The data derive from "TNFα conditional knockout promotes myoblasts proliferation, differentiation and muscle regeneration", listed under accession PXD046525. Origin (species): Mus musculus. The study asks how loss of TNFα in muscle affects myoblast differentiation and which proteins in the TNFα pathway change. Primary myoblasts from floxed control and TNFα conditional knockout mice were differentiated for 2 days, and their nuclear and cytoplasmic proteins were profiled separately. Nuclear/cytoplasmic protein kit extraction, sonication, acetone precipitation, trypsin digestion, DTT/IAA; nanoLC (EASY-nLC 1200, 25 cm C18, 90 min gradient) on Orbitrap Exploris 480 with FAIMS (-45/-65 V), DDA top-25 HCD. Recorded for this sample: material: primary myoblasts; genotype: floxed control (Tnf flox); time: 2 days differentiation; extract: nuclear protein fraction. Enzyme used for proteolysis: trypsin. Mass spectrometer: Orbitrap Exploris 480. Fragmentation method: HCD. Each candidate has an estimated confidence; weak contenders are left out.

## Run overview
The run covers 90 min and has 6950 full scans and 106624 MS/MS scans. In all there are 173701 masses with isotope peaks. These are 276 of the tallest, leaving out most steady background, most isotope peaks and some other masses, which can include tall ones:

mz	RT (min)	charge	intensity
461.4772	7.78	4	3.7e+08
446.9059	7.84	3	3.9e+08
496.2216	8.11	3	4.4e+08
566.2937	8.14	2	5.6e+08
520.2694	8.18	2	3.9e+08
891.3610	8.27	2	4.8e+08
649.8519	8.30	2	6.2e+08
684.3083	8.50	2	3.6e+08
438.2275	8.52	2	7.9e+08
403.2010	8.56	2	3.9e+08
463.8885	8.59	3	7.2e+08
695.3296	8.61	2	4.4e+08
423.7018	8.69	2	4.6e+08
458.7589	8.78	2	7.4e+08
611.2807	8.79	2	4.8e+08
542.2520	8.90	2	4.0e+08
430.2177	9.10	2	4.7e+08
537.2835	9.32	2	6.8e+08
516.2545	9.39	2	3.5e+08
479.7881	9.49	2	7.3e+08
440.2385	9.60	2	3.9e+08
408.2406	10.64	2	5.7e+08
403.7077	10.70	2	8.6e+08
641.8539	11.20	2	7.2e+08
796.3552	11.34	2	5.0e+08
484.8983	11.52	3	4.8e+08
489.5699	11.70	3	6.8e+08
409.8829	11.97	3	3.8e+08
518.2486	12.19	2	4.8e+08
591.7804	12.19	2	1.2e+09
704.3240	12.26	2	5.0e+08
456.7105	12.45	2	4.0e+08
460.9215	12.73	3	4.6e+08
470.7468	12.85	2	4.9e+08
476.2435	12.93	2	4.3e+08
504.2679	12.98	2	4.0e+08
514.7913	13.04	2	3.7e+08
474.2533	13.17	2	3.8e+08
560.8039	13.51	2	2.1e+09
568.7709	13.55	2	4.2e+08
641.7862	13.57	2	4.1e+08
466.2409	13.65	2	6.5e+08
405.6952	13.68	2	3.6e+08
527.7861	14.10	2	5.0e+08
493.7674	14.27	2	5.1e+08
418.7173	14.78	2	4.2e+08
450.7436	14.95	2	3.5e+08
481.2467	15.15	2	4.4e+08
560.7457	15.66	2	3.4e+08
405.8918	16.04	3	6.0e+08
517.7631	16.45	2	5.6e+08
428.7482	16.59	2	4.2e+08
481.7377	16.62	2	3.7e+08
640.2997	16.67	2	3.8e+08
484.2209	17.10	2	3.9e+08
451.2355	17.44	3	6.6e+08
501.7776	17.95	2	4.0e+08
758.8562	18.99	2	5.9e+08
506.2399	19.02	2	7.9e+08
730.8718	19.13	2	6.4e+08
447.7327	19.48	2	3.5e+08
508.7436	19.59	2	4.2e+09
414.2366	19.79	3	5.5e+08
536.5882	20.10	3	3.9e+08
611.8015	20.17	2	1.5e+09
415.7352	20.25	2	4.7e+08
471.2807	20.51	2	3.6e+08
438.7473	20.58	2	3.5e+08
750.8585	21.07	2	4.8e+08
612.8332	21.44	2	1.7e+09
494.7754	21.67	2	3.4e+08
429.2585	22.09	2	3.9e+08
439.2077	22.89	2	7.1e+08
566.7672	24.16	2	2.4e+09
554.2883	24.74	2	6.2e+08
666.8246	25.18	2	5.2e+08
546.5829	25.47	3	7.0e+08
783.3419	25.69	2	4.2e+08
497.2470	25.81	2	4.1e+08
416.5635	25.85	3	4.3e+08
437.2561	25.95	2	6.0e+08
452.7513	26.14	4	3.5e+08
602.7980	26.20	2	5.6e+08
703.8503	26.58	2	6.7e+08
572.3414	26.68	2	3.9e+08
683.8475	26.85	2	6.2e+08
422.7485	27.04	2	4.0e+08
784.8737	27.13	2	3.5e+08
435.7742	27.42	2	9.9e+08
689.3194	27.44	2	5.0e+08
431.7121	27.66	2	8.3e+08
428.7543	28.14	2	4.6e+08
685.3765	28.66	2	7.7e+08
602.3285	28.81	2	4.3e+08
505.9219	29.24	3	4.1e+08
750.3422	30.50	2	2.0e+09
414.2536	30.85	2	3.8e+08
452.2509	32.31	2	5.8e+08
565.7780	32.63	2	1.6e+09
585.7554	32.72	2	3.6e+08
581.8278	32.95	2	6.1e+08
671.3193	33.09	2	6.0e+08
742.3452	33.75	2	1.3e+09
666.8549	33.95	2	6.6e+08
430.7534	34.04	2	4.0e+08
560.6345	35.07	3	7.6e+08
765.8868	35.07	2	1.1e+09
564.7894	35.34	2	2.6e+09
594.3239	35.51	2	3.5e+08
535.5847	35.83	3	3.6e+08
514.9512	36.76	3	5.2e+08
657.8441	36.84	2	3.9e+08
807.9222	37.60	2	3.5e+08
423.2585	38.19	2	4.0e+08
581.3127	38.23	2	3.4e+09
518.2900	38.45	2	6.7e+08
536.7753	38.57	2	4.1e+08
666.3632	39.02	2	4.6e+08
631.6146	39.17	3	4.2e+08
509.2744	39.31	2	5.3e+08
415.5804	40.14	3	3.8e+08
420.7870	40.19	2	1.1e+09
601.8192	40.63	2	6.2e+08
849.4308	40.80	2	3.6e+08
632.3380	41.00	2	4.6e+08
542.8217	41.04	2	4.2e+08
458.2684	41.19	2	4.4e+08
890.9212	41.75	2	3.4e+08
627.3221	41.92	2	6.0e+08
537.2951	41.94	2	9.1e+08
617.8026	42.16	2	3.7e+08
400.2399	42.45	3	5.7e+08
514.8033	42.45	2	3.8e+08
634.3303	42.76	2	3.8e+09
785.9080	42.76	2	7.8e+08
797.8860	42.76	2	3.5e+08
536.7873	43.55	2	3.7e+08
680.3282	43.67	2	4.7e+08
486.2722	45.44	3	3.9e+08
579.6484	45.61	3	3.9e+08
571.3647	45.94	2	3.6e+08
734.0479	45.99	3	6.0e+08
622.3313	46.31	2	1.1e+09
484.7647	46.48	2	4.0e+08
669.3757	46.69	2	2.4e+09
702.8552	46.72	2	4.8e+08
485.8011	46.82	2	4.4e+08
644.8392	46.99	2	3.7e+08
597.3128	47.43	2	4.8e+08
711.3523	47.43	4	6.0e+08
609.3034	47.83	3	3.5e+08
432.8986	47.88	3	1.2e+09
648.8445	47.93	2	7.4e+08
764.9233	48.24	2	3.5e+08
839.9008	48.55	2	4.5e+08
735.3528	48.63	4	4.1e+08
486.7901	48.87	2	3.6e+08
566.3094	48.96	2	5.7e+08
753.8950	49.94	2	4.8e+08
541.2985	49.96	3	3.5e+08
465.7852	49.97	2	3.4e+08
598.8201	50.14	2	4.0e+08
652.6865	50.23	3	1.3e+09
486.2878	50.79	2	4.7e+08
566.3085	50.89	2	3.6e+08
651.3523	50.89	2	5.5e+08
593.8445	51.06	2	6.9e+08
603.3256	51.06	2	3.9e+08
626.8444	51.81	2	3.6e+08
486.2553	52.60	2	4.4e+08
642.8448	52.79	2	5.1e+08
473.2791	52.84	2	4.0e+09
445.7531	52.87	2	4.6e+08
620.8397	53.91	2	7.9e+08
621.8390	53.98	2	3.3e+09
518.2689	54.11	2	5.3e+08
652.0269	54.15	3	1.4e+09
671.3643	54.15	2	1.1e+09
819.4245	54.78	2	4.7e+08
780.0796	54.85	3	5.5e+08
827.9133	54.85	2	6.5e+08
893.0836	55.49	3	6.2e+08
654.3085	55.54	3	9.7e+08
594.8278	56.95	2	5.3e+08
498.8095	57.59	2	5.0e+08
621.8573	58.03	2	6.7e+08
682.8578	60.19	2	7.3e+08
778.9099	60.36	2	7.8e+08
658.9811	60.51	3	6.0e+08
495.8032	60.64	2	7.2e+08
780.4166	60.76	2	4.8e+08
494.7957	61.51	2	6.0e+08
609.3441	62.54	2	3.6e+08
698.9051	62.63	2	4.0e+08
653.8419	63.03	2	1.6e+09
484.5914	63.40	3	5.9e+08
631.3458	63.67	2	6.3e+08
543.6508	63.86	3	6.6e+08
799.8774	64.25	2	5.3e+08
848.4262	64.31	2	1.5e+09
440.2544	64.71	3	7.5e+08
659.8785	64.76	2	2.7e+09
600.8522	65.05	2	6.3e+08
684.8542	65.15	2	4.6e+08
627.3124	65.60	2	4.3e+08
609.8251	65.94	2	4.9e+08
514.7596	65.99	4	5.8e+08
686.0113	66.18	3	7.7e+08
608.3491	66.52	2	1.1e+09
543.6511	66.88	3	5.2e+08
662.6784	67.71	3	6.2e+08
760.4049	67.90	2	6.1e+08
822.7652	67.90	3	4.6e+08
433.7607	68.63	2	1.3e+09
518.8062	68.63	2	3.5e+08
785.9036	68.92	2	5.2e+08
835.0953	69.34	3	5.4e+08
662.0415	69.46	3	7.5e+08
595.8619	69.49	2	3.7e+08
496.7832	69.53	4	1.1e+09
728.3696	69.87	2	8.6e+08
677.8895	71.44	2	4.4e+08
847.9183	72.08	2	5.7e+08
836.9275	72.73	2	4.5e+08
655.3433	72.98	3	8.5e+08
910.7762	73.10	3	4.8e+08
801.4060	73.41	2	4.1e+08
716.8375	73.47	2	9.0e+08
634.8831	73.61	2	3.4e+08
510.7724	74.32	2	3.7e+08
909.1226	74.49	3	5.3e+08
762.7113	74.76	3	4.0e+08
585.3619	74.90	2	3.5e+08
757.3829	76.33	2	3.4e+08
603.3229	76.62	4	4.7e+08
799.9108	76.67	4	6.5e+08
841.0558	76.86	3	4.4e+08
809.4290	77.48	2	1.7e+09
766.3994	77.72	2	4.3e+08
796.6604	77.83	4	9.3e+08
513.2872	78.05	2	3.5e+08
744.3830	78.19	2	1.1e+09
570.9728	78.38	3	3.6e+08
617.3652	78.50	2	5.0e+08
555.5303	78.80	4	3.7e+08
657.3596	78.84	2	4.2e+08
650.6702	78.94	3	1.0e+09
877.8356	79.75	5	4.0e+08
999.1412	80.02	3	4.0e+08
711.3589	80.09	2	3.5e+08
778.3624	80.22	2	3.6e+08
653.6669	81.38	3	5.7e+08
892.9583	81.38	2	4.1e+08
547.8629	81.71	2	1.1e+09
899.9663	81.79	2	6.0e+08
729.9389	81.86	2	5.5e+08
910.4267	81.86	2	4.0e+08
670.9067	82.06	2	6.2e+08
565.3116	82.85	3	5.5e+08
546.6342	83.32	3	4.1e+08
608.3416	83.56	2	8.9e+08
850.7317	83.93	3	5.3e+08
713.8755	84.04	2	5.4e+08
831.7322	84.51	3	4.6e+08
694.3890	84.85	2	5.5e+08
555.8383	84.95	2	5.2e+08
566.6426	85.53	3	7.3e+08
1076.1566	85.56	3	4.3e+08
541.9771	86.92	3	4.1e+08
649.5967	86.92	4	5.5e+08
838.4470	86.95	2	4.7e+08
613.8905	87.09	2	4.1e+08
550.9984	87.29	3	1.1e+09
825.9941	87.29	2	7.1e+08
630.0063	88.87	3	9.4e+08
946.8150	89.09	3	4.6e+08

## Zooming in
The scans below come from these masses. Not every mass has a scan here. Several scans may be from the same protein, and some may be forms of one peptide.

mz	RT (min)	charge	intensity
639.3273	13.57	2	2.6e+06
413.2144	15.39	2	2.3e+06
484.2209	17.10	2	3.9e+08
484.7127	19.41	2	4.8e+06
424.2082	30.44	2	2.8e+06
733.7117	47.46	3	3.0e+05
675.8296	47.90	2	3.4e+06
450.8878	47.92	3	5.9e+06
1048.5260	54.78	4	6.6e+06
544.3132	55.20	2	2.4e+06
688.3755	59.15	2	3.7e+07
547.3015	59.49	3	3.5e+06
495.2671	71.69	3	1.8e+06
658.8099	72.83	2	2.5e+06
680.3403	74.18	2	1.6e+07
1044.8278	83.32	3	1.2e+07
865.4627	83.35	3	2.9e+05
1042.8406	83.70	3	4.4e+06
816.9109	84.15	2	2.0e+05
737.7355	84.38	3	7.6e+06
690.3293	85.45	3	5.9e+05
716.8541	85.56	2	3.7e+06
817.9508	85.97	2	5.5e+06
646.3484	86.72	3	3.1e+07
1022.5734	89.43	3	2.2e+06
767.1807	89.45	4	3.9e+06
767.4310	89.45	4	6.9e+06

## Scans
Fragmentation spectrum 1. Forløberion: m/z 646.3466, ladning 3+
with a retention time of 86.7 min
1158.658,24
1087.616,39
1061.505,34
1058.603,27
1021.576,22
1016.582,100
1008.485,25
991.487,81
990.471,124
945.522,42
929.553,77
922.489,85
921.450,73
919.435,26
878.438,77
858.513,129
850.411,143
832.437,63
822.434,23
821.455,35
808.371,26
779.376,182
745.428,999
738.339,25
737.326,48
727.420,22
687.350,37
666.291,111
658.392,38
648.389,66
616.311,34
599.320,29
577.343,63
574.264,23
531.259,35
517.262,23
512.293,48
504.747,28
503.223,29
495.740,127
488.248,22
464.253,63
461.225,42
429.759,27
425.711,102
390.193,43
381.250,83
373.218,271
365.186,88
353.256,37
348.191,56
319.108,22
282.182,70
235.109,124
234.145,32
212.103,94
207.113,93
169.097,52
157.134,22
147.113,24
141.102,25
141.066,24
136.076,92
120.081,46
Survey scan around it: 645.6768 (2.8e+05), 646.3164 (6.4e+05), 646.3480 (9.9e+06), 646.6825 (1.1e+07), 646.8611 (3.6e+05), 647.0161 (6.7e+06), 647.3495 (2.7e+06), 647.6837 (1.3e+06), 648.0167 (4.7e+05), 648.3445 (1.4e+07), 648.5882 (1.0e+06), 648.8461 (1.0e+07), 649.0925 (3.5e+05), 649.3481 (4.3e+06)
First choice: YAIC[Carbamidomethyl]SALAASALPALVMSK
Confidence: confident, 99%
Lower-ranked matches: nothing close
Identified fragments:
- immonium Y, 136.08
- internal-PA-CO, 141.10
- y1, 147.11
- internal-PA, 169.10
- a2, 207.11
- y2, 234.15
- b2, 235.11
- internal-ALP, 282.18
- internal-C[Carbamidomethyl]SA, 319.11
- b3, 348.19
- y3, 365.19
- y7^2, 373.22
- internal-PALV, 381.25
- y8^2, 429.76
- y4, 464.25
- internal-PALVM, 512.29
- y5, 577.34
- internal-PALVMS, 599.32
- b6, 666.29
- y7-H2O, 727.42
- y7, 745.43
- b7, 779.38
- b8, 850.41
- y8, 858.51
- b9, 921.45
- y9, 929.55
- b10-H2O, 990.47
- b10, 1008.49
- y10, 1016.58
- b11-H2O, 1061.51
- y11, 1087.62
- y12, 1158.66

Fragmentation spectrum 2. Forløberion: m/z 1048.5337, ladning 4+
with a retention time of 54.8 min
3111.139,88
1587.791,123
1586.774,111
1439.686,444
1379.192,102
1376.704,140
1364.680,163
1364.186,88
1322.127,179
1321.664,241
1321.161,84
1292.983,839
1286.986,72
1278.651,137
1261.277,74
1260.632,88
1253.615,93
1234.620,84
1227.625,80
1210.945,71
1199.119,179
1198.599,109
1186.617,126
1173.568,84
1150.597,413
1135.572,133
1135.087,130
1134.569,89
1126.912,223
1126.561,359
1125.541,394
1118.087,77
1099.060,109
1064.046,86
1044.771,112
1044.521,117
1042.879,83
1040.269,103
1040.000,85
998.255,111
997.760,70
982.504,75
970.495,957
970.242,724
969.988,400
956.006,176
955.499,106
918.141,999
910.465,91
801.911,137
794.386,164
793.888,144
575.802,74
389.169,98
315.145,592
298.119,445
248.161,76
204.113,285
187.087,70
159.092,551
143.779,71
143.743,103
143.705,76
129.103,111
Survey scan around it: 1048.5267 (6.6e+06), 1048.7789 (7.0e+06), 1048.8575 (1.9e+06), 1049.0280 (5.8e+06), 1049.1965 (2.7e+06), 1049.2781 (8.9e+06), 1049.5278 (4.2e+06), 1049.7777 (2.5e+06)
First choice: WQPTATEPVKDADPHFHHFLLSQTEKPAVC[Carbamidomethyl]YQAITK
Confidence: fairly confident, 90%
Lower-ranked matches: nothing close
Identified fragments:
- y1-H2O, 129.10
- immonium W, 159.09
- y2, 248.16
- b2-NH3, 298.12
- b2, 315.15
- y10^2, 575.80
- y16-NH3^2, 910.47
- y23^3, 918.14
- y34^4, 969.99
- y34^4 13C, 970.24
- y34^4 13C2, 970.50
- y8, 982.50
- y10, 1150.60
- b21^2, 1234.62
- b11, 1253.62
- y33^3, 1260.63
- y34^3, 1292.98
- y23^2, 1376.70
- b13, 1439.69

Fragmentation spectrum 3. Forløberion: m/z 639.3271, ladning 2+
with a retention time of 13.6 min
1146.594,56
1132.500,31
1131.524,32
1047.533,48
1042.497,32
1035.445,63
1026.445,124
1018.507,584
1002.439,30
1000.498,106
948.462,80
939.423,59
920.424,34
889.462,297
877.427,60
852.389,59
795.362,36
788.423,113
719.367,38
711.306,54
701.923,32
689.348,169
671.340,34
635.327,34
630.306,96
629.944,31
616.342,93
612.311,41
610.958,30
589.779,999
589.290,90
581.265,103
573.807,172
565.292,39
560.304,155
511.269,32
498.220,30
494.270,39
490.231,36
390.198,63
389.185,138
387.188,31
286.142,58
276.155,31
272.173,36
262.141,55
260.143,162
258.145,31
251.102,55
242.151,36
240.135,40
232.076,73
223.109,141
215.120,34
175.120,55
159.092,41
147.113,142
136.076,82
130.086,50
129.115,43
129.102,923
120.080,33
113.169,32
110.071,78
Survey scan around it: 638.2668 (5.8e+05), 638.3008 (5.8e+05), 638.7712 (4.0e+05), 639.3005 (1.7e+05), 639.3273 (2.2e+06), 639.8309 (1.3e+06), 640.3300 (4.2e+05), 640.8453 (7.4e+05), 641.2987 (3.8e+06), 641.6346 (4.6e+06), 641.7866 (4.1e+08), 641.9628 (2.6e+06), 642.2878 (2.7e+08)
First choice: MKETVEGLQDK
Confidence: confident, 99%
Lower-ranked matches: nothing close
Identified fragments:
- y1-H2O, 129.10
- y1-NH3, 130.09
- y1, 147.11
- b2, 260.14
- y2, 262.14
- internal-VEG, 286.14
- internal-TVEG, 387.19
- b3, 389.19
- y3, 390.20
- b4, 490.23
- y5, 560.30
- y10-NH3^2, 565.29
- y10^2, 573.81
- y6-H2O, 671.34
- y6, 689.35
- y7, 788.42
- y8, 889.46
- y9-H2O, 1000.50
- y9, 1018.51
- b10, 1131.52
- y10, 1146.59
Likely also present: SYSSGGEDGYVR (2+, m/z 638.78): y1 175.12, b2 251.10, y4 494.27, y7 795.36, y8 852.39, y9 939.42, y10 1026.45

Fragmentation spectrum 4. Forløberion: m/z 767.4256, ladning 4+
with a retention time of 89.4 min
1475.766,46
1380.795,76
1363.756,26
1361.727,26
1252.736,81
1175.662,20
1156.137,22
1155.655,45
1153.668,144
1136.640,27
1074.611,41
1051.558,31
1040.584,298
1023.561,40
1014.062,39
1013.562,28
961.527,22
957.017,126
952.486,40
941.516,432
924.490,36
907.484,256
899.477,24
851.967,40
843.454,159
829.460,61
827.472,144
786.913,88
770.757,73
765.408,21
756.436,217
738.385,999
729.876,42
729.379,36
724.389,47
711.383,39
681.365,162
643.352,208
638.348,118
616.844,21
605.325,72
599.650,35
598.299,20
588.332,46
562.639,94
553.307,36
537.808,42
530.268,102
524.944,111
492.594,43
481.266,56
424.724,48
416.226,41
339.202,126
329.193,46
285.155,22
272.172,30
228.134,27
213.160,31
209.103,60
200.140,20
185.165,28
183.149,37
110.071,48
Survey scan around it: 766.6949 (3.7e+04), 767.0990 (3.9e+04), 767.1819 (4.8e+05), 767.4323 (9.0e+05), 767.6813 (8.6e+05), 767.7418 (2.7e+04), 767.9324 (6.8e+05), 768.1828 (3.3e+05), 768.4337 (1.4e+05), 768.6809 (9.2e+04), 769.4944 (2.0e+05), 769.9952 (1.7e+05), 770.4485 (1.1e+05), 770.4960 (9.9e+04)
First choice: HAFEIIHLLTGENPLQVLVNAIINSGPR picked at isotope +1
Confidence: fairly confident, 90%
Lower-ranked matches: nothing close
Identified fragments:
- immonium H, 110.07
- internal-VL-CO, 185.17
- internal-QV-CO, 200.14
- b2, 209.10
- internal-VL, 213.16
- internal-QV, 228.13
- y2, 272.17
- internal-VNA, 285.16
- y3, 329.19
- internal-PLQ, 339.20
- y4, 416.23
- b7^2, 424.72
- b8^2, 481.27
- b13^3, 492.59
- b14^3, 524.94
- y5, 530.27
- b9^2, 537.81
- b15^3, 562.64
- b10^2, 588.33
- b5, 598.30
- b16^3, 605.33
- b11^2, 616.84
- b17^3, 638.35
- y6, 643.35
- b12^2, 681.37
- b6, 711.38
- b13-H2O^2, 729.38
- b13-NH3^2, 729.88
- b13^2, 738.39
- y7, 756.44
- b21^3, 770.76
- b14^2, 786.91
- y8, 827.47
- b15^2, 843.45
- b16^2, 907.48
- y9-NH3, 924.49
- y9, 941.52
- b17^2, 957.02
- b8, 961.53
- b18^2, 1013.56
- b18^2 13C, 1014.06
- y10-NH3, 1023.56
- y10, 1040.58
- b9, 1074.61
- y11-NH3, 1136.64
- y11, 1153.67
- b10, 1175.66
- y12, 1252.74
- b12, 1361.73
- y13, 1380.80
- b13, 1475.77

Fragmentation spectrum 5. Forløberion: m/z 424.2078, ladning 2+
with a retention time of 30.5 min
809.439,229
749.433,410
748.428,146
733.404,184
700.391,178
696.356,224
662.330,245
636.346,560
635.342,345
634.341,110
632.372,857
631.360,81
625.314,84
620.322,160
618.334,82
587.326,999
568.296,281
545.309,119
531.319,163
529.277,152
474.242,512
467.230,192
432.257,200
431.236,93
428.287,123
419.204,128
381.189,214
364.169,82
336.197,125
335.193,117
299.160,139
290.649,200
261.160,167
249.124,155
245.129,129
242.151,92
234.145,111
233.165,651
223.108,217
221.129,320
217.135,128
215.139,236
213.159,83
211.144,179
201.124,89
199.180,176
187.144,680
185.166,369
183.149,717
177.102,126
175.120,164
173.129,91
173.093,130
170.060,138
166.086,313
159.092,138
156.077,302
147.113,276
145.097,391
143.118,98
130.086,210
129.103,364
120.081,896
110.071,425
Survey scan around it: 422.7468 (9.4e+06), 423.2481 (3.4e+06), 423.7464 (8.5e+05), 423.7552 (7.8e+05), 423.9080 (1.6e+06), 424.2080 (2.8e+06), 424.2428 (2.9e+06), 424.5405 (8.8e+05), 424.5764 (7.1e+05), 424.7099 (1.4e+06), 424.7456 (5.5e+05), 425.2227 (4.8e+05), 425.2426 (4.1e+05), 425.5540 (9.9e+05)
First choice: KDHPFGF
Confidence: doubtful, 30%
Lower-ranked matches: nothing close
Identified fragments:
- immonium H, 110.07
- immonium F, 120.08
- y1, 166.09
- y2, 223.11
- b3, 381.19
- y4, 467.23
- b5, 625.31

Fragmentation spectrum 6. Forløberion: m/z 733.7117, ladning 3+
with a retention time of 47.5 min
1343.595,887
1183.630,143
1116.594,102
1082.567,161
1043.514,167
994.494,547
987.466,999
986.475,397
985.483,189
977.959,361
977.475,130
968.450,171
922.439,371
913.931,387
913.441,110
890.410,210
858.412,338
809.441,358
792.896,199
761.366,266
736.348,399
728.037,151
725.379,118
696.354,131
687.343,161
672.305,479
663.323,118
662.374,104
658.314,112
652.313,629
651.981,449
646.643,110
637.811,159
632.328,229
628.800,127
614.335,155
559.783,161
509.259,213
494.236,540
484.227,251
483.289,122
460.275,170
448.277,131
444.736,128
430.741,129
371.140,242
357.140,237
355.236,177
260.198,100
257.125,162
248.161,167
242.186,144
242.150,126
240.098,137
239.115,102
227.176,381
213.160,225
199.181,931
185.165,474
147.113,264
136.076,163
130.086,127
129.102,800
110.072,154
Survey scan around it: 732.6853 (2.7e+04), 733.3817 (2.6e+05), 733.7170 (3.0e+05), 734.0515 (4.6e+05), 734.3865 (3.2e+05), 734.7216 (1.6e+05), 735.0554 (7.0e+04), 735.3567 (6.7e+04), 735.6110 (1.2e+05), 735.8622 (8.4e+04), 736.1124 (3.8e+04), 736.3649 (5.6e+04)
First choice: LLQQMLKPGSDPEEGDEALK picked at isotope +1
Confidence: confident, 99%
Lower-ranked matches: nothing close
Identified fragments:
- y1-H2O, 129.10
- y1-NH3, 130.09
- y1, 147.11
- a2, 199.18
- b2, 227.18
- internal-LQ, 242.15
- y2-H2O, 242.19
- internal-QQ, 257.13
- y2, 260.20
- b3, 355.24
- internal-PGSD, 357.14
- y4, 460.28
- b4, 483.29
- y9^2, 494.24
- b5, 614.34
- y6, 632.33
- y13^2, 672.31
- y14^2, 736.35
- y7, 761.37
- y15^2, 792.90
- y16^2, 858.41
- y8, 890.41
- y17-H2O^2, 913.44
- y17-NH3^2, 913.93
- y17^2, 922.44
- y18-H2O^2, 977.48
- y18-NH3^2, 977.96
- y18^2, 986.48
- y9, 987.47
- y13, 1343.60

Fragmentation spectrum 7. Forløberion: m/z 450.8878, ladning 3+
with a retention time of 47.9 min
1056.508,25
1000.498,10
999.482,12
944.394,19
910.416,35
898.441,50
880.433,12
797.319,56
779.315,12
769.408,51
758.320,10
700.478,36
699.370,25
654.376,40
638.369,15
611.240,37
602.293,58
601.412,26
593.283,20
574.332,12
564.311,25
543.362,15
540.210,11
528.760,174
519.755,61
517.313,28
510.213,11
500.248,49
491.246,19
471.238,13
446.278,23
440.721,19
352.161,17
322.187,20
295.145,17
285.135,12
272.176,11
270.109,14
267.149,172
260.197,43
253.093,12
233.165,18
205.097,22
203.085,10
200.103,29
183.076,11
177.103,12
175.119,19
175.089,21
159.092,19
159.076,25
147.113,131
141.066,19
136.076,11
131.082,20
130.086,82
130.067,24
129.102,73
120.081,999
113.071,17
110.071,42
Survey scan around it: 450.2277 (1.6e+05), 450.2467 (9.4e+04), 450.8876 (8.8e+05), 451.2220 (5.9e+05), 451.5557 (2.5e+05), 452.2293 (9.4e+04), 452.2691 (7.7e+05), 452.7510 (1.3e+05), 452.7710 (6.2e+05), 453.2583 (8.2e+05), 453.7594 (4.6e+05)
First choice: FFGTEDHAWIK
Confidence: confident, 99%
Lower-ranked matches: nothing close
Identified fragments:
- immonium H, 110.07
- immonium F, 120.08
- y1-H2O, 129.10
- y1-NH3, 130.09
- internal-GT-CO, 131.08
- internal-GT-H2O, 141.07
- y1, 147.11
- internal-GT, 159.08
- immonium W, 159.09
- internal-FG-CO, 177.10
- internal-FG, 205.10
- internal-DH, 253.09
- y2, 260.20
- a2, 267.15
- b2, 295.15
- b3, 352.16
- y7-H2O^2, 440.72
- y3, 446.28
- y8-H2O^2, 491.25
- y8^2, 500.25
- internal-DHAW, 510.21
- y4, 517.31
- y9-H2O^2, 519.76
- y9^2, 528.76
- y10-H2O^2, 593.28
- y10^2, 602.29
- y5, 654.38
- y6, 769.41
- y7-H2O, 880.43
- y7, 898.44
- y8, 999.48
- y9, 1056.51

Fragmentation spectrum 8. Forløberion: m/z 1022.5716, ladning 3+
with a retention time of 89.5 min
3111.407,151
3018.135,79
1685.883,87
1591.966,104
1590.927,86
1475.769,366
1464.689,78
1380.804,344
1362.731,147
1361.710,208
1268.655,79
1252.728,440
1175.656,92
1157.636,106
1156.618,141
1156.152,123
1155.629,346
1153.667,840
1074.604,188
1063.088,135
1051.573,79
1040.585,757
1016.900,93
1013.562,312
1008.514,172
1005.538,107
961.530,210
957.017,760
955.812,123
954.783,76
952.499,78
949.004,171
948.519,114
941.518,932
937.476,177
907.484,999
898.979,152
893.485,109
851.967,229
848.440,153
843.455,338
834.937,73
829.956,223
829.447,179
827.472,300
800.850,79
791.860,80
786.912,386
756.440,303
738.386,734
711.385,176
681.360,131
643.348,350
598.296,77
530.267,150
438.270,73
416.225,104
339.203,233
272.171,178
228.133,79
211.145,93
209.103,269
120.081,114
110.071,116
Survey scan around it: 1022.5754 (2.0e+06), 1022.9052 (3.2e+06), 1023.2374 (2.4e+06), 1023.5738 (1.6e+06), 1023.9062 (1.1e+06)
First choice: HAFEIIHLLTGENPLQVLVNAIINSGPR
Confidence: confident, 99%
Lower-ranked matches: nothing close
Identified fragments:
- immonium H, 110.07
- immonium F, 120.08
- b2, 209.10
- internal-PL, 211.15
- internal-QV, 228.13
- y2, 272.17
- internal-PLQ, 339.20
- y4, 416.23
- internal-PLQV, 438.27
- y5, 530.27
- b5, 598.30
- y6, 643.35
- b12^2, 681.36
- b6, 711.39
- b13^2, 738.39
- y7, 756.44
- b14^2, 786.91
- y8, 827.47
- b15-NH3^2, 834.94
- b15^2, 843.46
- b7, 848.44
- b16-NH3^2, 898.98
- b16^2, 907.48
- y9, 941.52
- b17-NH3^2, 948.52
- b17^2, 957.02
- b8, 961.53
- b18^2, 1013.56
- precursor-NH3^3, 1016.90
- y10, 1040.59
- b19^2, 1063.09
- b9, 1074.60
- y11, 1153.67
- b21^2, 1155.63
- b10-H2O, 1157.64
- b10, 1175.66
- y12, 1252.73
- b12, 1361.71
- y13, 1380.80
- b13, 1475.77
- y15, 1590.93
- b15, 1685.88

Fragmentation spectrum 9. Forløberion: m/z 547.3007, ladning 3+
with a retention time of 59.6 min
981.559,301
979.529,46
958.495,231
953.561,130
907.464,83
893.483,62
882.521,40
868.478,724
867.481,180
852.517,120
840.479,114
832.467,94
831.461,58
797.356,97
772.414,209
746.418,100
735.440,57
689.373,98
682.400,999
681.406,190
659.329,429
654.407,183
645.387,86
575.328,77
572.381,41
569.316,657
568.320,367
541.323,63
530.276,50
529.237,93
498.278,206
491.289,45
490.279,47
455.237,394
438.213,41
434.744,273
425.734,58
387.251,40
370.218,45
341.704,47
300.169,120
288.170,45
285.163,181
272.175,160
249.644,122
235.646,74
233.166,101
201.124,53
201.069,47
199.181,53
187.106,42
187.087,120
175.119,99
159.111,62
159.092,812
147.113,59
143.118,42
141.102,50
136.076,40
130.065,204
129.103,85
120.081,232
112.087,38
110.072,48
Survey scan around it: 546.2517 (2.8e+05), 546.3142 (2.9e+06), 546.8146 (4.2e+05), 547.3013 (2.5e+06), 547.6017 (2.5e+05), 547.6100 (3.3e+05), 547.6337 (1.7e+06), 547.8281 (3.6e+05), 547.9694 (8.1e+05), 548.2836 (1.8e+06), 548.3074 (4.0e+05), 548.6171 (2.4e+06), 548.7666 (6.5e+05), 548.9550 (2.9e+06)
First choice: RVNQAIWLLC[Carbamidomethyl]T[Dehydrated]GAR
Confidence: fairly confident, 85%
Lower-ranked matches: nothing close
Identified fragments:
- immonium R-NH3, 112.09
- b2-NH3^2, 120.08
- immonium W, 159.09
- y1, 175.12
- b4^2, 249.64
- internal-IW-CO, 272.18
- b5^2, 285.16
- internal-IW, 300.17
- b6^2, 341.70
- b3, 370.22
- b7-H2O^2, 425.73
- b7^2, 434.74
- b8^2, 491.29
- b4, 498.28
- a5, 541.32
- b5, 569.32
- a6, 654.41
- y6, 659.33
- b6, 682.40
- y7, 772.41
- b7, 868.48
- y8, 958.50
- b8, 981.56

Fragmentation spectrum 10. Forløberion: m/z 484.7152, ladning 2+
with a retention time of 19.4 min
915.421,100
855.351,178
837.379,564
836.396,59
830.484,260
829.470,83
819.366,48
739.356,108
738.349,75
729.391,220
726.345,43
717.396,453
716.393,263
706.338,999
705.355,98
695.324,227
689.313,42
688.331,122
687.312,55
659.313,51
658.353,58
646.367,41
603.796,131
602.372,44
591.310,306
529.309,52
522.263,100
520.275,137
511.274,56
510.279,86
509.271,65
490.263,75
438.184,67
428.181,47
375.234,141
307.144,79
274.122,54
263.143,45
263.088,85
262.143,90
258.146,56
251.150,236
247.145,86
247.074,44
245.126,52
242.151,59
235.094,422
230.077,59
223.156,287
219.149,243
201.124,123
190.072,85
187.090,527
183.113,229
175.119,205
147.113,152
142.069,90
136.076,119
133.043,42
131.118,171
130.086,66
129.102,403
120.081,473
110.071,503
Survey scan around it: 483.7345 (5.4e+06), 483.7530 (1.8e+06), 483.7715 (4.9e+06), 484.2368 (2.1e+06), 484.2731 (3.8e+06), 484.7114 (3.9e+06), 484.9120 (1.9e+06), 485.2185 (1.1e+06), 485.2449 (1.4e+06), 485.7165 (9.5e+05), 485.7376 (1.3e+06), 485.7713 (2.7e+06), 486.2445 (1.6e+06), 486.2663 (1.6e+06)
First choice: MMN[Deamidated]TDLSR
Confidence: confident, 99%
Lower-ranked matches: nothing close
Identified fragments:
- y1, 175.12
- a2, 235.09
- y2-NH3, 245.13
- b2, 263.09
- y3, 375.23
- y4, 490.26
- y5, 591.31
- y6-H2O, 688.33
- y6-NH3, 689.31
- y6, 706.34
- y7-H2O, 819.37
- y7, 837.38

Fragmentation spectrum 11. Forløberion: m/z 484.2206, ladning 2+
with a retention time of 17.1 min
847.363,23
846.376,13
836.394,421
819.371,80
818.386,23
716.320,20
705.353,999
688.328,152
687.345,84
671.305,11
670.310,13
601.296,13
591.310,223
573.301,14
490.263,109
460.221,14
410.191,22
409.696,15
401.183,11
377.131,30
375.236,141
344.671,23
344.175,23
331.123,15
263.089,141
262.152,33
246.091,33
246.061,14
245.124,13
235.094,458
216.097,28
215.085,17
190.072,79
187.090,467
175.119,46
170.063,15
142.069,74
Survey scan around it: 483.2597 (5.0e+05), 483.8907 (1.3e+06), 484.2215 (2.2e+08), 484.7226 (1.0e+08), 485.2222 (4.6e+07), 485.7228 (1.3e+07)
Compared with scan 10, the neutral mass is about 0.99 Da lighter. The peaks in common include scan 10's b2, y1, y3, y4 and y5. Shifted by that mass: that scan's y6 to 705.35, y7 to 836.39.
First choice: MMNTDLSR
Confidence: confident, 99%
Lower-ranked matches: nothing close
Identified fragments:
- y1, 175.12
- internal-NT, 216.10
- a2, 235.09
- y2-NH3, 245.12
- internal-MN, 246.09
- y2, 262.15
- b2, 263.09
- internal-NTD, 331.12
- y6-H2O^2, 344.18
- y6-NH3^2, 344.67
- y3, 375.24
- b3, 377.13
- y7-H2O^2, 409.70
- y7-NH3^2, 410.19
- y4, 490.26
- y5-H2O, 573.30
- y5, 591.31
- y6-H2O, 687.35
- y6-NH3, 688.33
- y6, 705.35
- y7-H2O, 818.39
- y7-NH3, 819.37
- y7, 836.39

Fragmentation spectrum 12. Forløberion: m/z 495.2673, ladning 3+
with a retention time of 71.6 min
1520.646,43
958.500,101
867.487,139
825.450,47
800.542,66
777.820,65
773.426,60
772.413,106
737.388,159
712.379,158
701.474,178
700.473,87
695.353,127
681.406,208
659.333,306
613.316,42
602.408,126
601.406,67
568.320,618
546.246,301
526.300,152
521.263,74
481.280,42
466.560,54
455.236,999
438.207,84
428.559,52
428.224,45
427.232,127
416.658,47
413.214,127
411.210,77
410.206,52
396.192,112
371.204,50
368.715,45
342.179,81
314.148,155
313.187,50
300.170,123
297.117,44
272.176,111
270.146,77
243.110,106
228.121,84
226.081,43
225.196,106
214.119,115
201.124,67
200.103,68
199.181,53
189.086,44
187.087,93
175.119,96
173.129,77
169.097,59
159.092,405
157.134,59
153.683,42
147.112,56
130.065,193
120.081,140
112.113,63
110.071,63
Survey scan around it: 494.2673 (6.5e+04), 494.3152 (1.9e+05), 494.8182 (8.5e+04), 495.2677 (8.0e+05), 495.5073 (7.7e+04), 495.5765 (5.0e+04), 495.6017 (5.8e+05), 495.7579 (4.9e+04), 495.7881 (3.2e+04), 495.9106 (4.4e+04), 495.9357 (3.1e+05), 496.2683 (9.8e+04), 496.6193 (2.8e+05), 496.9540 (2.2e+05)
Relative to scan 9, the neutral mass is about 156.10 Da lighter. The peaks in common include that scan's y1, y6, y7 and y8. Shifted by that mass: that scan's b3 to 214.12 (b2 here), b4 to 342.18 (b3 here), b5 to 413.21 (b4 here), b6 to 526.30 (b5 here), b7 to 712.38 (b6 here).
First choice: VNQAIWLLC[Carbamidomethyl]T[Dehydrated]GAR
Confidence: fairly confident, 85%
Lower-ranked matches: nothing close
Identified fragments:
- immonium W, 159.09
- y1, 175.12
- b2, 214.12
- internal-QAI, 313.19
- internal-NQA, 314.15
- b3, 342.18
- b4-NH3, 396.19
- b4, 413.21
- internal-NQAI, 427.23
- b5, 526.30
- y5, 546.25
- y6, 659.33
- b6-NH3, 695.35
- b6, 712.38
- y7, 772.41
- y8, 958.50

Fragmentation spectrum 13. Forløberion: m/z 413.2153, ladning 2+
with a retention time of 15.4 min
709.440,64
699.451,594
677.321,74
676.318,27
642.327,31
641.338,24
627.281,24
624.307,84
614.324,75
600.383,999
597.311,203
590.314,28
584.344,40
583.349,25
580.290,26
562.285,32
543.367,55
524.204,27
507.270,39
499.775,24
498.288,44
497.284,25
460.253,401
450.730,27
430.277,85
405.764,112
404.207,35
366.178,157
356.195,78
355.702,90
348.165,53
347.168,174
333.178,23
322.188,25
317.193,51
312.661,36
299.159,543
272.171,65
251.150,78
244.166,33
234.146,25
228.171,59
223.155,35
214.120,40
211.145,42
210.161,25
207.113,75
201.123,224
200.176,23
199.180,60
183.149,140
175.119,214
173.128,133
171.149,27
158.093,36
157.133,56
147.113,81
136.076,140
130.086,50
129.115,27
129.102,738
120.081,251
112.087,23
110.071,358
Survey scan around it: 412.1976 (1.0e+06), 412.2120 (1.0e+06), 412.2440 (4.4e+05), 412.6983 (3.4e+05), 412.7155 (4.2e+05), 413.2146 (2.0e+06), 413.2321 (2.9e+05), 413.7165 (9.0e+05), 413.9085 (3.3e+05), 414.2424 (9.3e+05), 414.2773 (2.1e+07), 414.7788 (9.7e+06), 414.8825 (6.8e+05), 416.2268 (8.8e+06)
First choice: DLHLGDR
Confidence: fairly confident, 95%
Lower-ranked matches: nothing close
Identified fragments:
- immonium H, 110.07
- immonium R-NH3, 112.09
- immonium R, 129.12
- y1-NH3, 158.09
- y1, 175.12
- a2, 201.12
- y5^2, 299.16
- y3, 347.17
- b3-H2O, 348.17
- y6^2, 355.70
- b3, 366.18
- precursor-H2O^2, 404.21
- y4, 460.25
- y5-NH3, 580.29
- y5, 597.31

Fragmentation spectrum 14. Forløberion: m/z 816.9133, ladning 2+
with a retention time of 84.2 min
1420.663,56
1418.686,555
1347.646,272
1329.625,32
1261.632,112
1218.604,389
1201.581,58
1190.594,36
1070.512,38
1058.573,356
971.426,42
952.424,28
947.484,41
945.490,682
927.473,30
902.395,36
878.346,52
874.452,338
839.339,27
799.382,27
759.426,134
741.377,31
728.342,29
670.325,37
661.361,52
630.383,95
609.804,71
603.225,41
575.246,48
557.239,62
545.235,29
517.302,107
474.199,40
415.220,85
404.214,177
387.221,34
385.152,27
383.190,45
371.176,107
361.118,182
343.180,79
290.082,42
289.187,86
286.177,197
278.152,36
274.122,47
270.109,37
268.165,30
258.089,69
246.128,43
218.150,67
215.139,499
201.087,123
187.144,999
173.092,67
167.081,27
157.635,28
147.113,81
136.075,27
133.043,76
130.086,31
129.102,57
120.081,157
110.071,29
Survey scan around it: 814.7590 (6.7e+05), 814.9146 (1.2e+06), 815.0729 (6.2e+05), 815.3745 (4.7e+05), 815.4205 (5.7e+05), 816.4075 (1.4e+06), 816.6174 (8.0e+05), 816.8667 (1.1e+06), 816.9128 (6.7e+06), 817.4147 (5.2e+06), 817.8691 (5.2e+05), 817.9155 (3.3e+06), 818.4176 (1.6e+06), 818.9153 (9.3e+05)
First choice: TIAEC[Carbamidomethyl]LADELIN[Deamidated]AAK
Confidence: confident, 99%
Lower-ranked matches: nothing close
Identified fragments:
- y1-H2O, 129.10
- y1-NH3, 130.09
- immonium C(cam), 133.04
- y1, 147.11
- internal-AE-CO, 173.09
- a2, 187.14
- internal-AE, 201.09
- b2, 215.14
- y2, 218.15
- internal-C[Carbamidomethyl]L-CO, 246.13
- b3-H2O, 268.17
- internal-C[Carbamidomethyl]L, 274.12
- b3, 286.18
- y3, 289.19
- internal-EC[Carbamidomethyl], 290.08
- internal-AEC[Carbamidomethyl], 361.12
- a4, 387.22
- y4, 404.21
- b4, 415.22
- internal-IAEC[Carbamidomethyl], 474.20
- y5, 517.30
- b5-H2O, 557.24
- b5, 575.25
- y11^2, 609.80
- y6, 630.38
- b6-H2O, 670.33
- y7, 759.43
- y8, 874.45
- y9-H2O, 927.47
- y9, 945.49
- y10, 1058.57
- y11-NH3, 1201.58
- y11, 1218.60
- y12-H2O, 1329.63
- y12, 1347.65
- y13, 1418.69

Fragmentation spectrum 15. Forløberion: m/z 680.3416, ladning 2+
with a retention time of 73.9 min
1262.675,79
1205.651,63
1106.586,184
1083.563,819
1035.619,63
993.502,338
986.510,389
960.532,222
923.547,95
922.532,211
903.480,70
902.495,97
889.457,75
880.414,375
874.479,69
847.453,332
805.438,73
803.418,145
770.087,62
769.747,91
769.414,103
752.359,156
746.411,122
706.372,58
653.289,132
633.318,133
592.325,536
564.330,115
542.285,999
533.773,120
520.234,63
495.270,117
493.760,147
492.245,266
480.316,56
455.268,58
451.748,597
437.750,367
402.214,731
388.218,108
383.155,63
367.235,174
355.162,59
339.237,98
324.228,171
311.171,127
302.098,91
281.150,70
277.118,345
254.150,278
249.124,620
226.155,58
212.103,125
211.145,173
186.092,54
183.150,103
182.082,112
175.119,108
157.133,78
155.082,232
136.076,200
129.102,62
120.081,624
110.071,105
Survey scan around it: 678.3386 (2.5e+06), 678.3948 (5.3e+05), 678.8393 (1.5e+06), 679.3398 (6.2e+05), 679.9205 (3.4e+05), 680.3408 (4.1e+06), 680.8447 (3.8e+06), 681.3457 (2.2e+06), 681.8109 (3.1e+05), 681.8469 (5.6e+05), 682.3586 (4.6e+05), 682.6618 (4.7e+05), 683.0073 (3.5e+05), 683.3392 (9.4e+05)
First choice: FEPPLFHPNVY
Confidence: confident, 99%
Lower-ranked matches: nothing close
Identified fragments:
- immonium H, 110.07
- immonium F, 120.08
- immonium Y, 136.08
- y1, 182.08
- a2, 249.12
- b2, 277.12
- y2, 281.15
- internal-PNV, 311.17
- internal-PPLF, 455.27
- y4, 492.25
- y8^2, 493.76
- internal-PLFH, 495.27
- y9-NH3^2, 533.77
- y9^2, 542.29
- internal-PPLFH, 592.33
- internal-PLFHPN, 706.37
- y7, 889.46
- y8, 986.51
- y9, 1083.56

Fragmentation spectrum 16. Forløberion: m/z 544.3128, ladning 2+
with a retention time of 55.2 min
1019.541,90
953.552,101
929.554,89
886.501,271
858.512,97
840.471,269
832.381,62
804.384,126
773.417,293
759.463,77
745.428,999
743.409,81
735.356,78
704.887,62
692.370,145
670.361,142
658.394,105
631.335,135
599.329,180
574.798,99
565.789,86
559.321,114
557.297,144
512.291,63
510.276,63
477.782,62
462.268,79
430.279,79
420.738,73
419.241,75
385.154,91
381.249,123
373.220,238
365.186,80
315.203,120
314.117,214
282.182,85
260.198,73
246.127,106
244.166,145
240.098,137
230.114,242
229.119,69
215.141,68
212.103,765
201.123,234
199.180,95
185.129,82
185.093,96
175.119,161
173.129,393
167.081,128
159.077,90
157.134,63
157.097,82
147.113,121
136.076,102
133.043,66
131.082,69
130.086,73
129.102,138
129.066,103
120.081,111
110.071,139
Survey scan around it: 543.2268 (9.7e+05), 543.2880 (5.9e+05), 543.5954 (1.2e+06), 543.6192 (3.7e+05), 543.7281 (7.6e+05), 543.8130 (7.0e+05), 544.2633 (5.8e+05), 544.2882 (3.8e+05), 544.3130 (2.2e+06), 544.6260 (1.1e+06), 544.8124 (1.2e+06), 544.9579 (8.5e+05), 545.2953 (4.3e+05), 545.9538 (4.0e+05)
Compared with scan 1, this peptide measures about 849.41 Da lighter. The peaks in common include that scan's y1, y3, y7, y7^2, y8 and y9. Moved by the same mass: that scan's b10 to 159.08 (b2 here).
First choice: ASALPALVMSK
Confidence: confident, 99%
Lower-ranked matches: nothing close
Identified fragments:
- y1-H2O, 129.10
- y1-NH3, 130.09
- a2, 131.08
- y1, 147.11
- b2, 159.08
- b3-H2O, 212.10
- b3, 230.11
- internal-ALP, 282.18
- y3, 365.19
- y7^2, 373.22
- internal-PALV, 381.25
- internal-PALVM, 512.29
- y5-H2O, 559.32
- y7, 745.43
- y8, 858.51
- y9, 929.55

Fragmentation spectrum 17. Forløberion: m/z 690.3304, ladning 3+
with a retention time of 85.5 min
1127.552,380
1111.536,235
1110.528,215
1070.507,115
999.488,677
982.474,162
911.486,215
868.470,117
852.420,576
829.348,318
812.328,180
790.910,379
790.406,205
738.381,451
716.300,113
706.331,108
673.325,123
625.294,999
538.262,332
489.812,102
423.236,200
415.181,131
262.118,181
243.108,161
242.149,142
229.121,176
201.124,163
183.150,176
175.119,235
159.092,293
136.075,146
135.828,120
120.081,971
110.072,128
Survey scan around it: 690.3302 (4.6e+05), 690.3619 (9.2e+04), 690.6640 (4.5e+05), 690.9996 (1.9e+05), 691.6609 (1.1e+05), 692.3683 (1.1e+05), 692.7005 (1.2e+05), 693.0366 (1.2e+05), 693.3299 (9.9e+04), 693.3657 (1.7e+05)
First choice: LDDGWNQIQFNLSDFTR
Confidence: confident, 99%
Lower-ranked matches: nothing close
Identified fragments:
- immonium F, 120.08
- immonium W, 159.09
- y1, 175.12
- a2, 201.12
- b2, 229.12
- internal-QI, 242.15
- internal-NQ, 243.11
- internal-FN, 262.12
- y3, 423.24
- y4, 538.26
- y5, 625.29
- y6, 738.38
- b7-NH3, 812.33
- b7, 829.35
- y7, 852.42
- y8-NH3, 982.47
- y8, 999.49
- y9-NH3, 1110.53
- y9-NH3 13C, 1111.54
- y9, 1127.55

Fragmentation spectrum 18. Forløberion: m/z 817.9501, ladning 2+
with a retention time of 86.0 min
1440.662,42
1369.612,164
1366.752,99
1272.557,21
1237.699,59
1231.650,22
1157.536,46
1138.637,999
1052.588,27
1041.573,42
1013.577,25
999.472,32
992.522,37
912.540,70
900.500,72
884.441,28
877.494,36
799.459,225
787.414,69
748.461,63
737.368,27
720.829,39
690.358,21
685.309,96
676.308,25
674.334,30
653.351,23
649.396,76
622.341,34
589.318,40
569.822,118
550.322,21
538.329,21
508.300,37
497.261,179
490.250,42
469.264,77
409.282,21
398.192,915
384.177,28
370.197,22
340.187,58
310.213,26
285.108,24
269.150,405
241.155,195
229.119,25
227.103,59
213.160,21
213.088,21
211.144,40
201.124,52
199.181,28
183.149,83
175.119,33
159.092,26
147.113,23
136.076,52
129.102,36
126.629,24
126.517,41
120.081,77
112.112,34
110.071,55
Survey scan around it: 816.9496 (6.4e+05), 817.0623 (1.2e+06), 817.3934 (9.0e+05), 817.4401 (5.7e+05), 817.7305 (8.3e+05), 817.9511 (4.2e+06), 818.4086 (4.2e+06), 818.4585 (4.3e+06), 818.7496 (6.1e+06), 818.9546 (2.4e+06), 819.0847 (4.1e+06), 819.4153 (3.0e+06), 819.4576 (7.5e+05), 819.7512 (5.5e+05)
First choice: [Delta:H(2)C(2)]-IEEVPELPLVVEDK
Confidence: fairly confident, 85%
Lower-ranked matches: nothing close
Identified fragments:
- a1, 112.11
- y1-H2O, 129.10
- y1, 147.11
- internal-LP-CO, 183.15
- internal-EV-CO, 201.12
- internal-LP, 211.14
- internal-LV, 213.16
- internal-PE, 227.10
- internal-EV, 229.12
- a2, 241.16
- b2, 269.15
- internal-PLV, 310.21
- internal-PEL, 340.19
- a3, 370.20
- b3, 398.19
- internal-PLVV, 409.28
- a4, 469.26
- y4, 490.25
- b4, 497.26
- internal-PELPL, 550.32
- y10^2, 569.82
- y5, 589.32
- internal-PELPLV, 649.40
- internal-PLVVED, 653.35
- y7, 799.46
- y8, 912.54
- y9, 1041.57
- y10, 1138.64
- y11, 1237.70
- y12, 1366.75

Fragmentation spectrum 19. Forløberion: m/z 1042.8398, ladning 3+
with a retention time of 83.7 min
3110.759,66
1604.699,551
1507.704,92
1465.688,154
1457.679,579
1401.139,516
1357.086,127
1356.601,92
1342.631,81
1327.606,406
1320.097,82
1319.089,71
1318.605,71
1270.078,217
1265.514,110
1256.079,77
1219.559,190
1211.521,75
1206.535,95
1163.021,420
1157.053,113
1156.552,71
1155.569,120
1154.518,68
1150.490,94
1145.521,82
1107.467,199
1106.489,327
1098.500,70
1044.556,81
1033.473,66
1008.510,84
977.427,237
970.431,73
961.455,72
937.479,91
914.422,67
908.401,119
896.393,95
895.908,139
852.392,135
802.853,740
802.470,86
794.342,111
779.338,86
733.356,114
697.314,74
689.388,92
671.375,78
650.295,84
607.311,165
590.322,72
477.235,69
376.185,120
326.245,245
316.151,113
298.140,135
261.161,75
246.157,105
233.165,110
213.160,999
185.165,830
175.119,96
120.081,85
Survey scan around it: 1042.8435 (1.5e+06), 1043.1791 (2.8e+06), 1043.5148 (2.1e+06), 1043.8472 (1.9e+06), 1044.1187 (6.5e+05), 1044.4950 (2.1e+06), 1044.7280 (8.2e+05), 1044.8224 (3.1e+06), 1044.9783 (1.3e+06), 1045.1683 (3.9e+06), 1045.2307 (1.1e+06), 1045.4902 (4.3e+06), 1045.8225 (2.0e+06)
First choice: IVLFDTLLEEYSVPNKDNQEESGMEAR
Confidence: confident, 99%
Lower-ranked matches: nothing close
Identified fragments:
- immonium F, 120.08
- y1, 175.12
- a2, 185.17
- b2, 213.16
- internal-LF-CO, 233.17
- y2, 246.16
- internal-LF, 261.16
- b3, 326.25
- internal-LFD, 376.19
- internal-LFDT, 477.24
- y6, 650.30
- b6-H2O, 671.38
- b6, 689.39
- y12^2, 697.31
- y7, 779.34
- y14-NH3^2, 794.34
- b7, 802.47
- y14^2, 802.85
- y15^2, 852.39
- y16^2, 895.91
- y17^2, 977.43
- y19^2, 1106.49
- y10, 1150.49
- y20-NH3^2, 1154.52
- y20^2, 1163.02
- y21^2, 1219.56
- y11, 1265.51
- y22^2, 1270.08
- y23-H2O^2, 1318.61
- y23-NH3^2, 1319.09
- y23^2, 1327.61
- y24^2, 1401.14
- y25^2, 1457.68
- y14, 1604.70

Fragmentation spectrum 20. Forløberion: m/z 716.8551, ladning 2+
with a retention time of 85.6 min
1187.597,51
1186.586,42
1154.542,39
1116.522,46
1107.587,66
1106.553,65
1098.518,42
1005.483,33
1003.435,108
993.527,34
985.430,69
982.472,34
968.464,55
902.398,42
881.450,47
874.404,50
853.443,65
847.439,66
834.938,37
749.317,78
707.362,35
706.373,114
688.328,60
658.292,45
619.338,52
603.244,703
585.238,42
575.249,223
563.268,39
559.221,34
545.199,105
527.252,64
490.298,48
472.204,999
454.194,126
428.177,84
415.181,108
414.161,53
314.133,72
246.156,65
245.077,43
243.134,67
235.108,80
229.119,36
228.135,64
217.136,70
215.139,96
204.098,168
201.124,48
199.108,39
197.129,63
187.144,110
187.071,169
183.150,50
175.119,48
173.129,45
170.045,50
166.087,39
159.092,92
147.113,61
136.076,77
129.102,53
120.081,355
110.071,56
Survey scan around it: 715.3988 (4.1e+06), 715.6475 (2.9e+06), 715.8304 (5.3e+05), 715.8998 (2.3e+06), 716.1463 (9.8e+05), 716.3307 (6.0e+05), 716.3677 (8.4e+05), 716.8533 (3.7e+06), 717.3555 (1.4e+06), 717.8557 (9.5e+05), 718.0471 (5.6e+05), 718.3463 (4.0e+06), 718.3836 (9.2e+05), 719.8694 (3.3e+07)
Relative to scan 14, this peptide measures about 200.12 Da lighter. Shared peaks include that scan's b2 and b5. Shifted by that mass: scan 14's y4 to 204.10 (y2 here).
First choice: TIAEC[Carbamidomethyl]LADELINA
Confidence: confident, 99%
Lower-ranked matches: nothing close
Identified fragments:
- y2-NH3, 187.07
- a2, 187.14
- b2-H2O, 197.13
- y2, 204.10
- b2, 215.14
- b5, 575.25
- b6, 688.33
- b8, 874.40
- b9-H2O, 985.43
- b9, 1003.44
- b10-H2O, 1098.52
- b10, 1116.52

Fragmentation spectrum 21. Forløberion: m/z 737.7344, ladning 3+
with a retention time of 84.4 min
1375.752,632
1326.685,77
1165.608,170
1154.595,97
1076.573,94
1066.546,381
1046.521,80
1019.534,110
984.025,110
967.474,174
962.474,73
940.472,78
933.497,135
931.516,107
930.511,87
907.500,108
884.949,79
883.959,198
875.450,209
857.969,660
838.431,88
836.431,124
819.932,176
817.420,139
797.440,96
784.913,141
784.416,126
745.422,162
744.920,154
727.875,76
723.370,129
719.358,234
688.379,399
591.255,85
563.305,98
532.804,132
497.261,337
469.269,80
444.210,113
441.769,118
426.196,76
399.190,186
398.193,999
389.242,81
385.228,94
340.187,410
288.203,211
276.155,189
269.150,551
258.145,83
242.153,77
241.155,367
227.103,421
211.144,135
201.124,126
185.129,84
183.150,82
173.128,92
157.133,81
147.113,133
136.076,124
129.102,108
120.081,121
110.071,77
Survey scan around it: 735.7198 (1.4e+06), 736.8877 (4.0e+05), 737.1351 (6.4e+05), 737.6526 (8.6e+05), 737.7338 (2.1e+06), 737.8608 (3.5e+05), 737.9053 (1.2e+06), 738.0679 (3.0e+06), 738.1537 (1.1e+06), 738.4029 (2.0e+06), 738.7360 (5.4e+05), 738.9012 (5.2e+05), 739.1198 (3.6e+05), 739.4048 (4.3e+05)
Relative to scan 18, this peptide measures about 576.30 Da heavier. Shared peaks include scan 18's b2, b3, b4 and y1. Shifted by that mass, divided by the ion's charge: that scan's y4 to 1066.55 (y9 here), y5 to 1165.61 (y10 here), y7 to 1375.75 (y12 here), y10^2 to 857.97 (y15^2 here).
First choice: [Delta:H(2)C(2)]-IEEVPELPLVVEDKVEGYK
Confidence: fairly confident, 85%
Lower-ranked matches: nothing close
Identified fragments:
- y1-H2O, 129.10
- immonium Y, 136.08
- y1, 147.11
- internal-LP-CO, 183.15
- internal-LP, 211.14
- internal-PE, 227.10
- a2, 241.16
- b2, 269.15
- internal-PEL, 340.19
- b3, 398.19
- a4, 469.27
- b4, 497.26
- y12^2, 688.38
- y13^2, 744.92
- y13^2 13C, 745.42
- y7, 838.43
- y15^2, 857.97
- y16^2, 907.50
- b8, 933.50
- y8, 967.47
- y9, 1066.55
- y10, 1165.61
- y12, 1375.75

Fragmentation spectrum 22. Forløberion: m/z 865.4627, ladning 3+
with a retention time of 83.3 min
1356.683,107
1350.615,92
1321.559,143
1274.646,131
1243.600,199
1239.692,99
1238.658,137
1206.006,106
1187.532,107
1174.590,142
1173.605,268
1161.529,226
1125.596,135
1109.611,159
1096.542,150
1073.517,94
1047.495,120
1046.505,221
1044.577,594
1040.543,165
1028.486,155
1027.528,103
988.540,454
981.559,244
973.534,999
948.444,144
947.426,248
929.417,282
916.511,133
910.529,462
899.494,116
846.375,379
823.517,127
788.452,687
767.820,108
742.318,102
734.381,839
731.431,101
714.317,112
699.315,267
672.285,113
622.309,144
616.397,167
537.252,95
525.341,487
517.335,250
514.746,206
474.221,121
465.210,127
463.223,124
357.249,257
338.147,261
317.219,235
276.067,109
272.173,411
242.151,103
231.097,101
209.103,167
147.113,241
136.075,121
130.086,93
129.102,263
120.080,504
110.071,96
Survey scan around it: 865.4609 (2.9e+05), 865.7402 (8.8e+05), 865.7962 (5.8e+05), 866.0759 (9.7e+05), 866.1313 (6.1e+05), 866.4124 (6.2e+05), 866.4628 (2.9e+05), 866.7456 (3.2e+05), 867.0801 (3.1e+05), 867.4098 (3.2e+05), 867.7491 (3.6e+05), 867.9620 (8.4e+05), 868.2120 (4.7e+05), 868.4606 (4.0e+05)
First choice: KPADMPQGSLAFLEQASANIPAPLK
Confidence: fairly confident, 90%
Lower-ranked matches: nothing close
Identified fragments:
- immonium F, 120.08
- y1-H2O, 129.10
- y1-NH3, 130.09
- y1, 147.11
- y3, 357.25
- y5, 525.34
- b12^2, 622.31
- b14-H2O^2, 734.38
- y8, 823.52
- y9, 910.53
- y10, 981.56
- b11, 1096.54
- y11, 1109.61
- y12, 1238.66
- b12, 1243.60
- b13, 1356.68
Likely also present: AHEPTYFTVDC[Carbamidomethyl]TEAGQGDVSIGIK (3+, m/z 865.74): b2 209.10, y3 317.22, b3 338.15, y5 517.34, y6 616.40, y7 731.43, y8 788.45, b7 846.38, b8 947.43, y12 1173.61, y13 1274.65

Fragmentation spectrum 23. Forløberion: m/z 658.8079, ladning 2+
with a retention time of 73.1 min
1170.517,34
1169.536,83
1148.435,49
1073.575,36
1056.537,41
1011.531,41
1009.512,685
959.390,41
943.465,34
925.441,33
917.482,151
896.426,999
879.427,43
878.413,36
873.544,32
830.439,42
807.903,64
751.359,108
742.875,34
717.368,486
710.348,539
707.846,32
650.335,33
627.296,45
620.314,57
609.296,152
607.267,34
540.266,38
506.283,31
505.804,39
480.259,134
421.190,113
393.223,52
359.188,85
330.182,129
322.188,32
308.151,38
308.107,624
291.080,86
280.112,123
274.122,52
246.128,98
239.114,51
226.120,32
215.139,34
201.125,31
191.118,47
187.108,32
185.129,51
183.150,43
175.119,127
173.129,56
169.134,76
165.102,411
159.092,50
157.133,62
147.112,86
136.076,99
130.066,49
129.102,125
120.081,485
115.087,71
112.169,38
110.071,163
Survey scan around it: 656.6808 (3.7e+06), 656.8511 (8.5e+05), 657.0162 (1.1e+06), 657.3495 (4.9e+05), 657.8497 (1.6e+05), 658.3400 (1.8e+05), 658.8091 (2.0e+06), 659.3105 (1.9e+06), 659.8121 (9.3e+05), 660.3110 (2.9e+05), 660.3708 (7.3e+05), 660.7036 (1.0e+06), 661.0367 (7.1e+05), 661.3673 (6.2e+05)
First choice: FC[Carbamidomethyl]IWTESAFR
Confidence: confident, 99%
Lower-ranked matches: nothing close
Identified fragments:
- immonium F, 120.08
- immonium W, 159.09
- y1, 175.12
- internal-C[Carbamidomethyl]I-CO, 246.13
- internal-C[Carbamidomethyl]I, 274.12
- a2, 280.11
- b2, 308.11
- y2, 322.19
- y3, 393.22
- b3, 421.19
- y4, 480.26
- b4, 607.27
- y5, 609.30
- y6, 710.35
- y7-H2O, 878.41
- y7, 896.43
- y8, 1009.51
- y9, 1169.54

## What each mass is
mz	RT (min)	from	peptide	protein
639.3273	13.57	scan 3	MKETVEGLQDK	Clip2
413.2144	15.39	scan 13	DLHLGDR	Clip2
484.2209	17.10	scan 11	MMNTDLSR	Rpl4
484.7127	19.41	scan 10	MMN[Deamidated]TDLSR	Rpl4
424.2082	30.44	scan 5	KDHPFGF (only a guess)	Ube2i, if the peptide is right
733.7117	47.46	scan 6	LLQQMLKPGSDPEEGDEALK picked at isotope +1	Itpr2
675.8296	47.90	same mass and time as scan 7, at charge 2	FFGTEDHAWIK	Glyr1
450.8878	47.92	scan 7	FFGTEDHAWIK	Glyr1
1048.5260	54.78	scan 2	WQPTATEPVKDADPHFHHFLLSQTEKPAVC[Carbamidomethyl]YQAITK	Glyr1
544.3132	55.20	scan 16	ASALPALVMSK	Rpl4
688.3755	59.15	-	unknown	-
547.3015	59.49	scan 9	RVNQAIWLLC[Carbamidomethyl]T[Dehydrated]GAR	Rps5
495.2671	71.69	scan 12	VNQAIWLLC[Carbamidomethyl]T[Dehydrated]GAR	Rps5
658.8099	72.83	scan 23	FC[Carbamidomethyl]IWTESAFR	Rpl4
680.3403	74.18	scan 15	FEPPLFHPNVY	Ube2i
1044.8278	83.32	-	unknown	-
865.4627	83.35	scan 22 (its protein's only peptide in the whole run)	KPADMPQGSLAFLEQASANIPAPLK	Med28 (rests on one peptide)
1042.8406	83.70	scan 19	IVLFDTLLEEYSVPNKDNQEESGMEAR	Zmpste24
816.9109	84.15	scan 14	TIAEC[Carbamidomethyl]LADELIN[Deamidated]AAK	Rps5
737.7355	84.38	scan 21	[Delta:H(2)C(2)]-IEEVPELPLVVEDKVEGYK	Rpl4
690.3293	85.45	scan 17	LDDGWNQIQFNLSDFTR	Cfap20
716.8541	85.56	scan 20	TIAEC[Carbamidomethyl]LADELINA	Rps5
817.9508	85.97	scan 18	[Delta:H(2)C(2)]-IEEVPELPLVVEDK	Rpl4
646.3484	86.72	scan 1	YAIC[Carbamidomethyl]SALAASALPALVMSK	Rpl4
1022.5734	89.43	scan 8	HAFEIIHLLTGENPLQVLVNAIINSGPR	Rps5
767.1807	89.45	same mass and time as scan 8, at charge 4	HAFEIIHLLTGENPLQVLVNAIINSGPR	Rps5
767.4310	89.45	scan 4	HAFEIIHLLTGENPLQVLVNAIINSGPR picked at isotope +1	Rps5

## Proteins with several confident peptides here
- Scans 1, 10, 11, 16, 18, 21 and 23: 6 peptides of Large ribosomal subunit protein uL4 (Rpl4, Q9D8E6). These scans cover residues 122-140, 144-162, 249-258 and 284-291 of its 419 residues.
- Scans 2 and 7: 2 peptides of Cytokine-like nuclear factor N-PAC (Glyr1, Q922P9). These scans cover residues 46-56 and 201-236 of its 546 residues.
- Scans 3 and 13: 2 peptides of CAP-Gly domain-containing linker protein 2 (Clip2, Q9Z0H8). These scans cover residues 219-225 and 822-832 of its 1047 residues.
- Scans 4, 8, 9, 12, 14 and 20: 5 peptides of Small ribosomal subunit protein uS7 (Rps5, P97461). These scans cover residues 95-122, 146-159 and 168-182 of its 204 residues.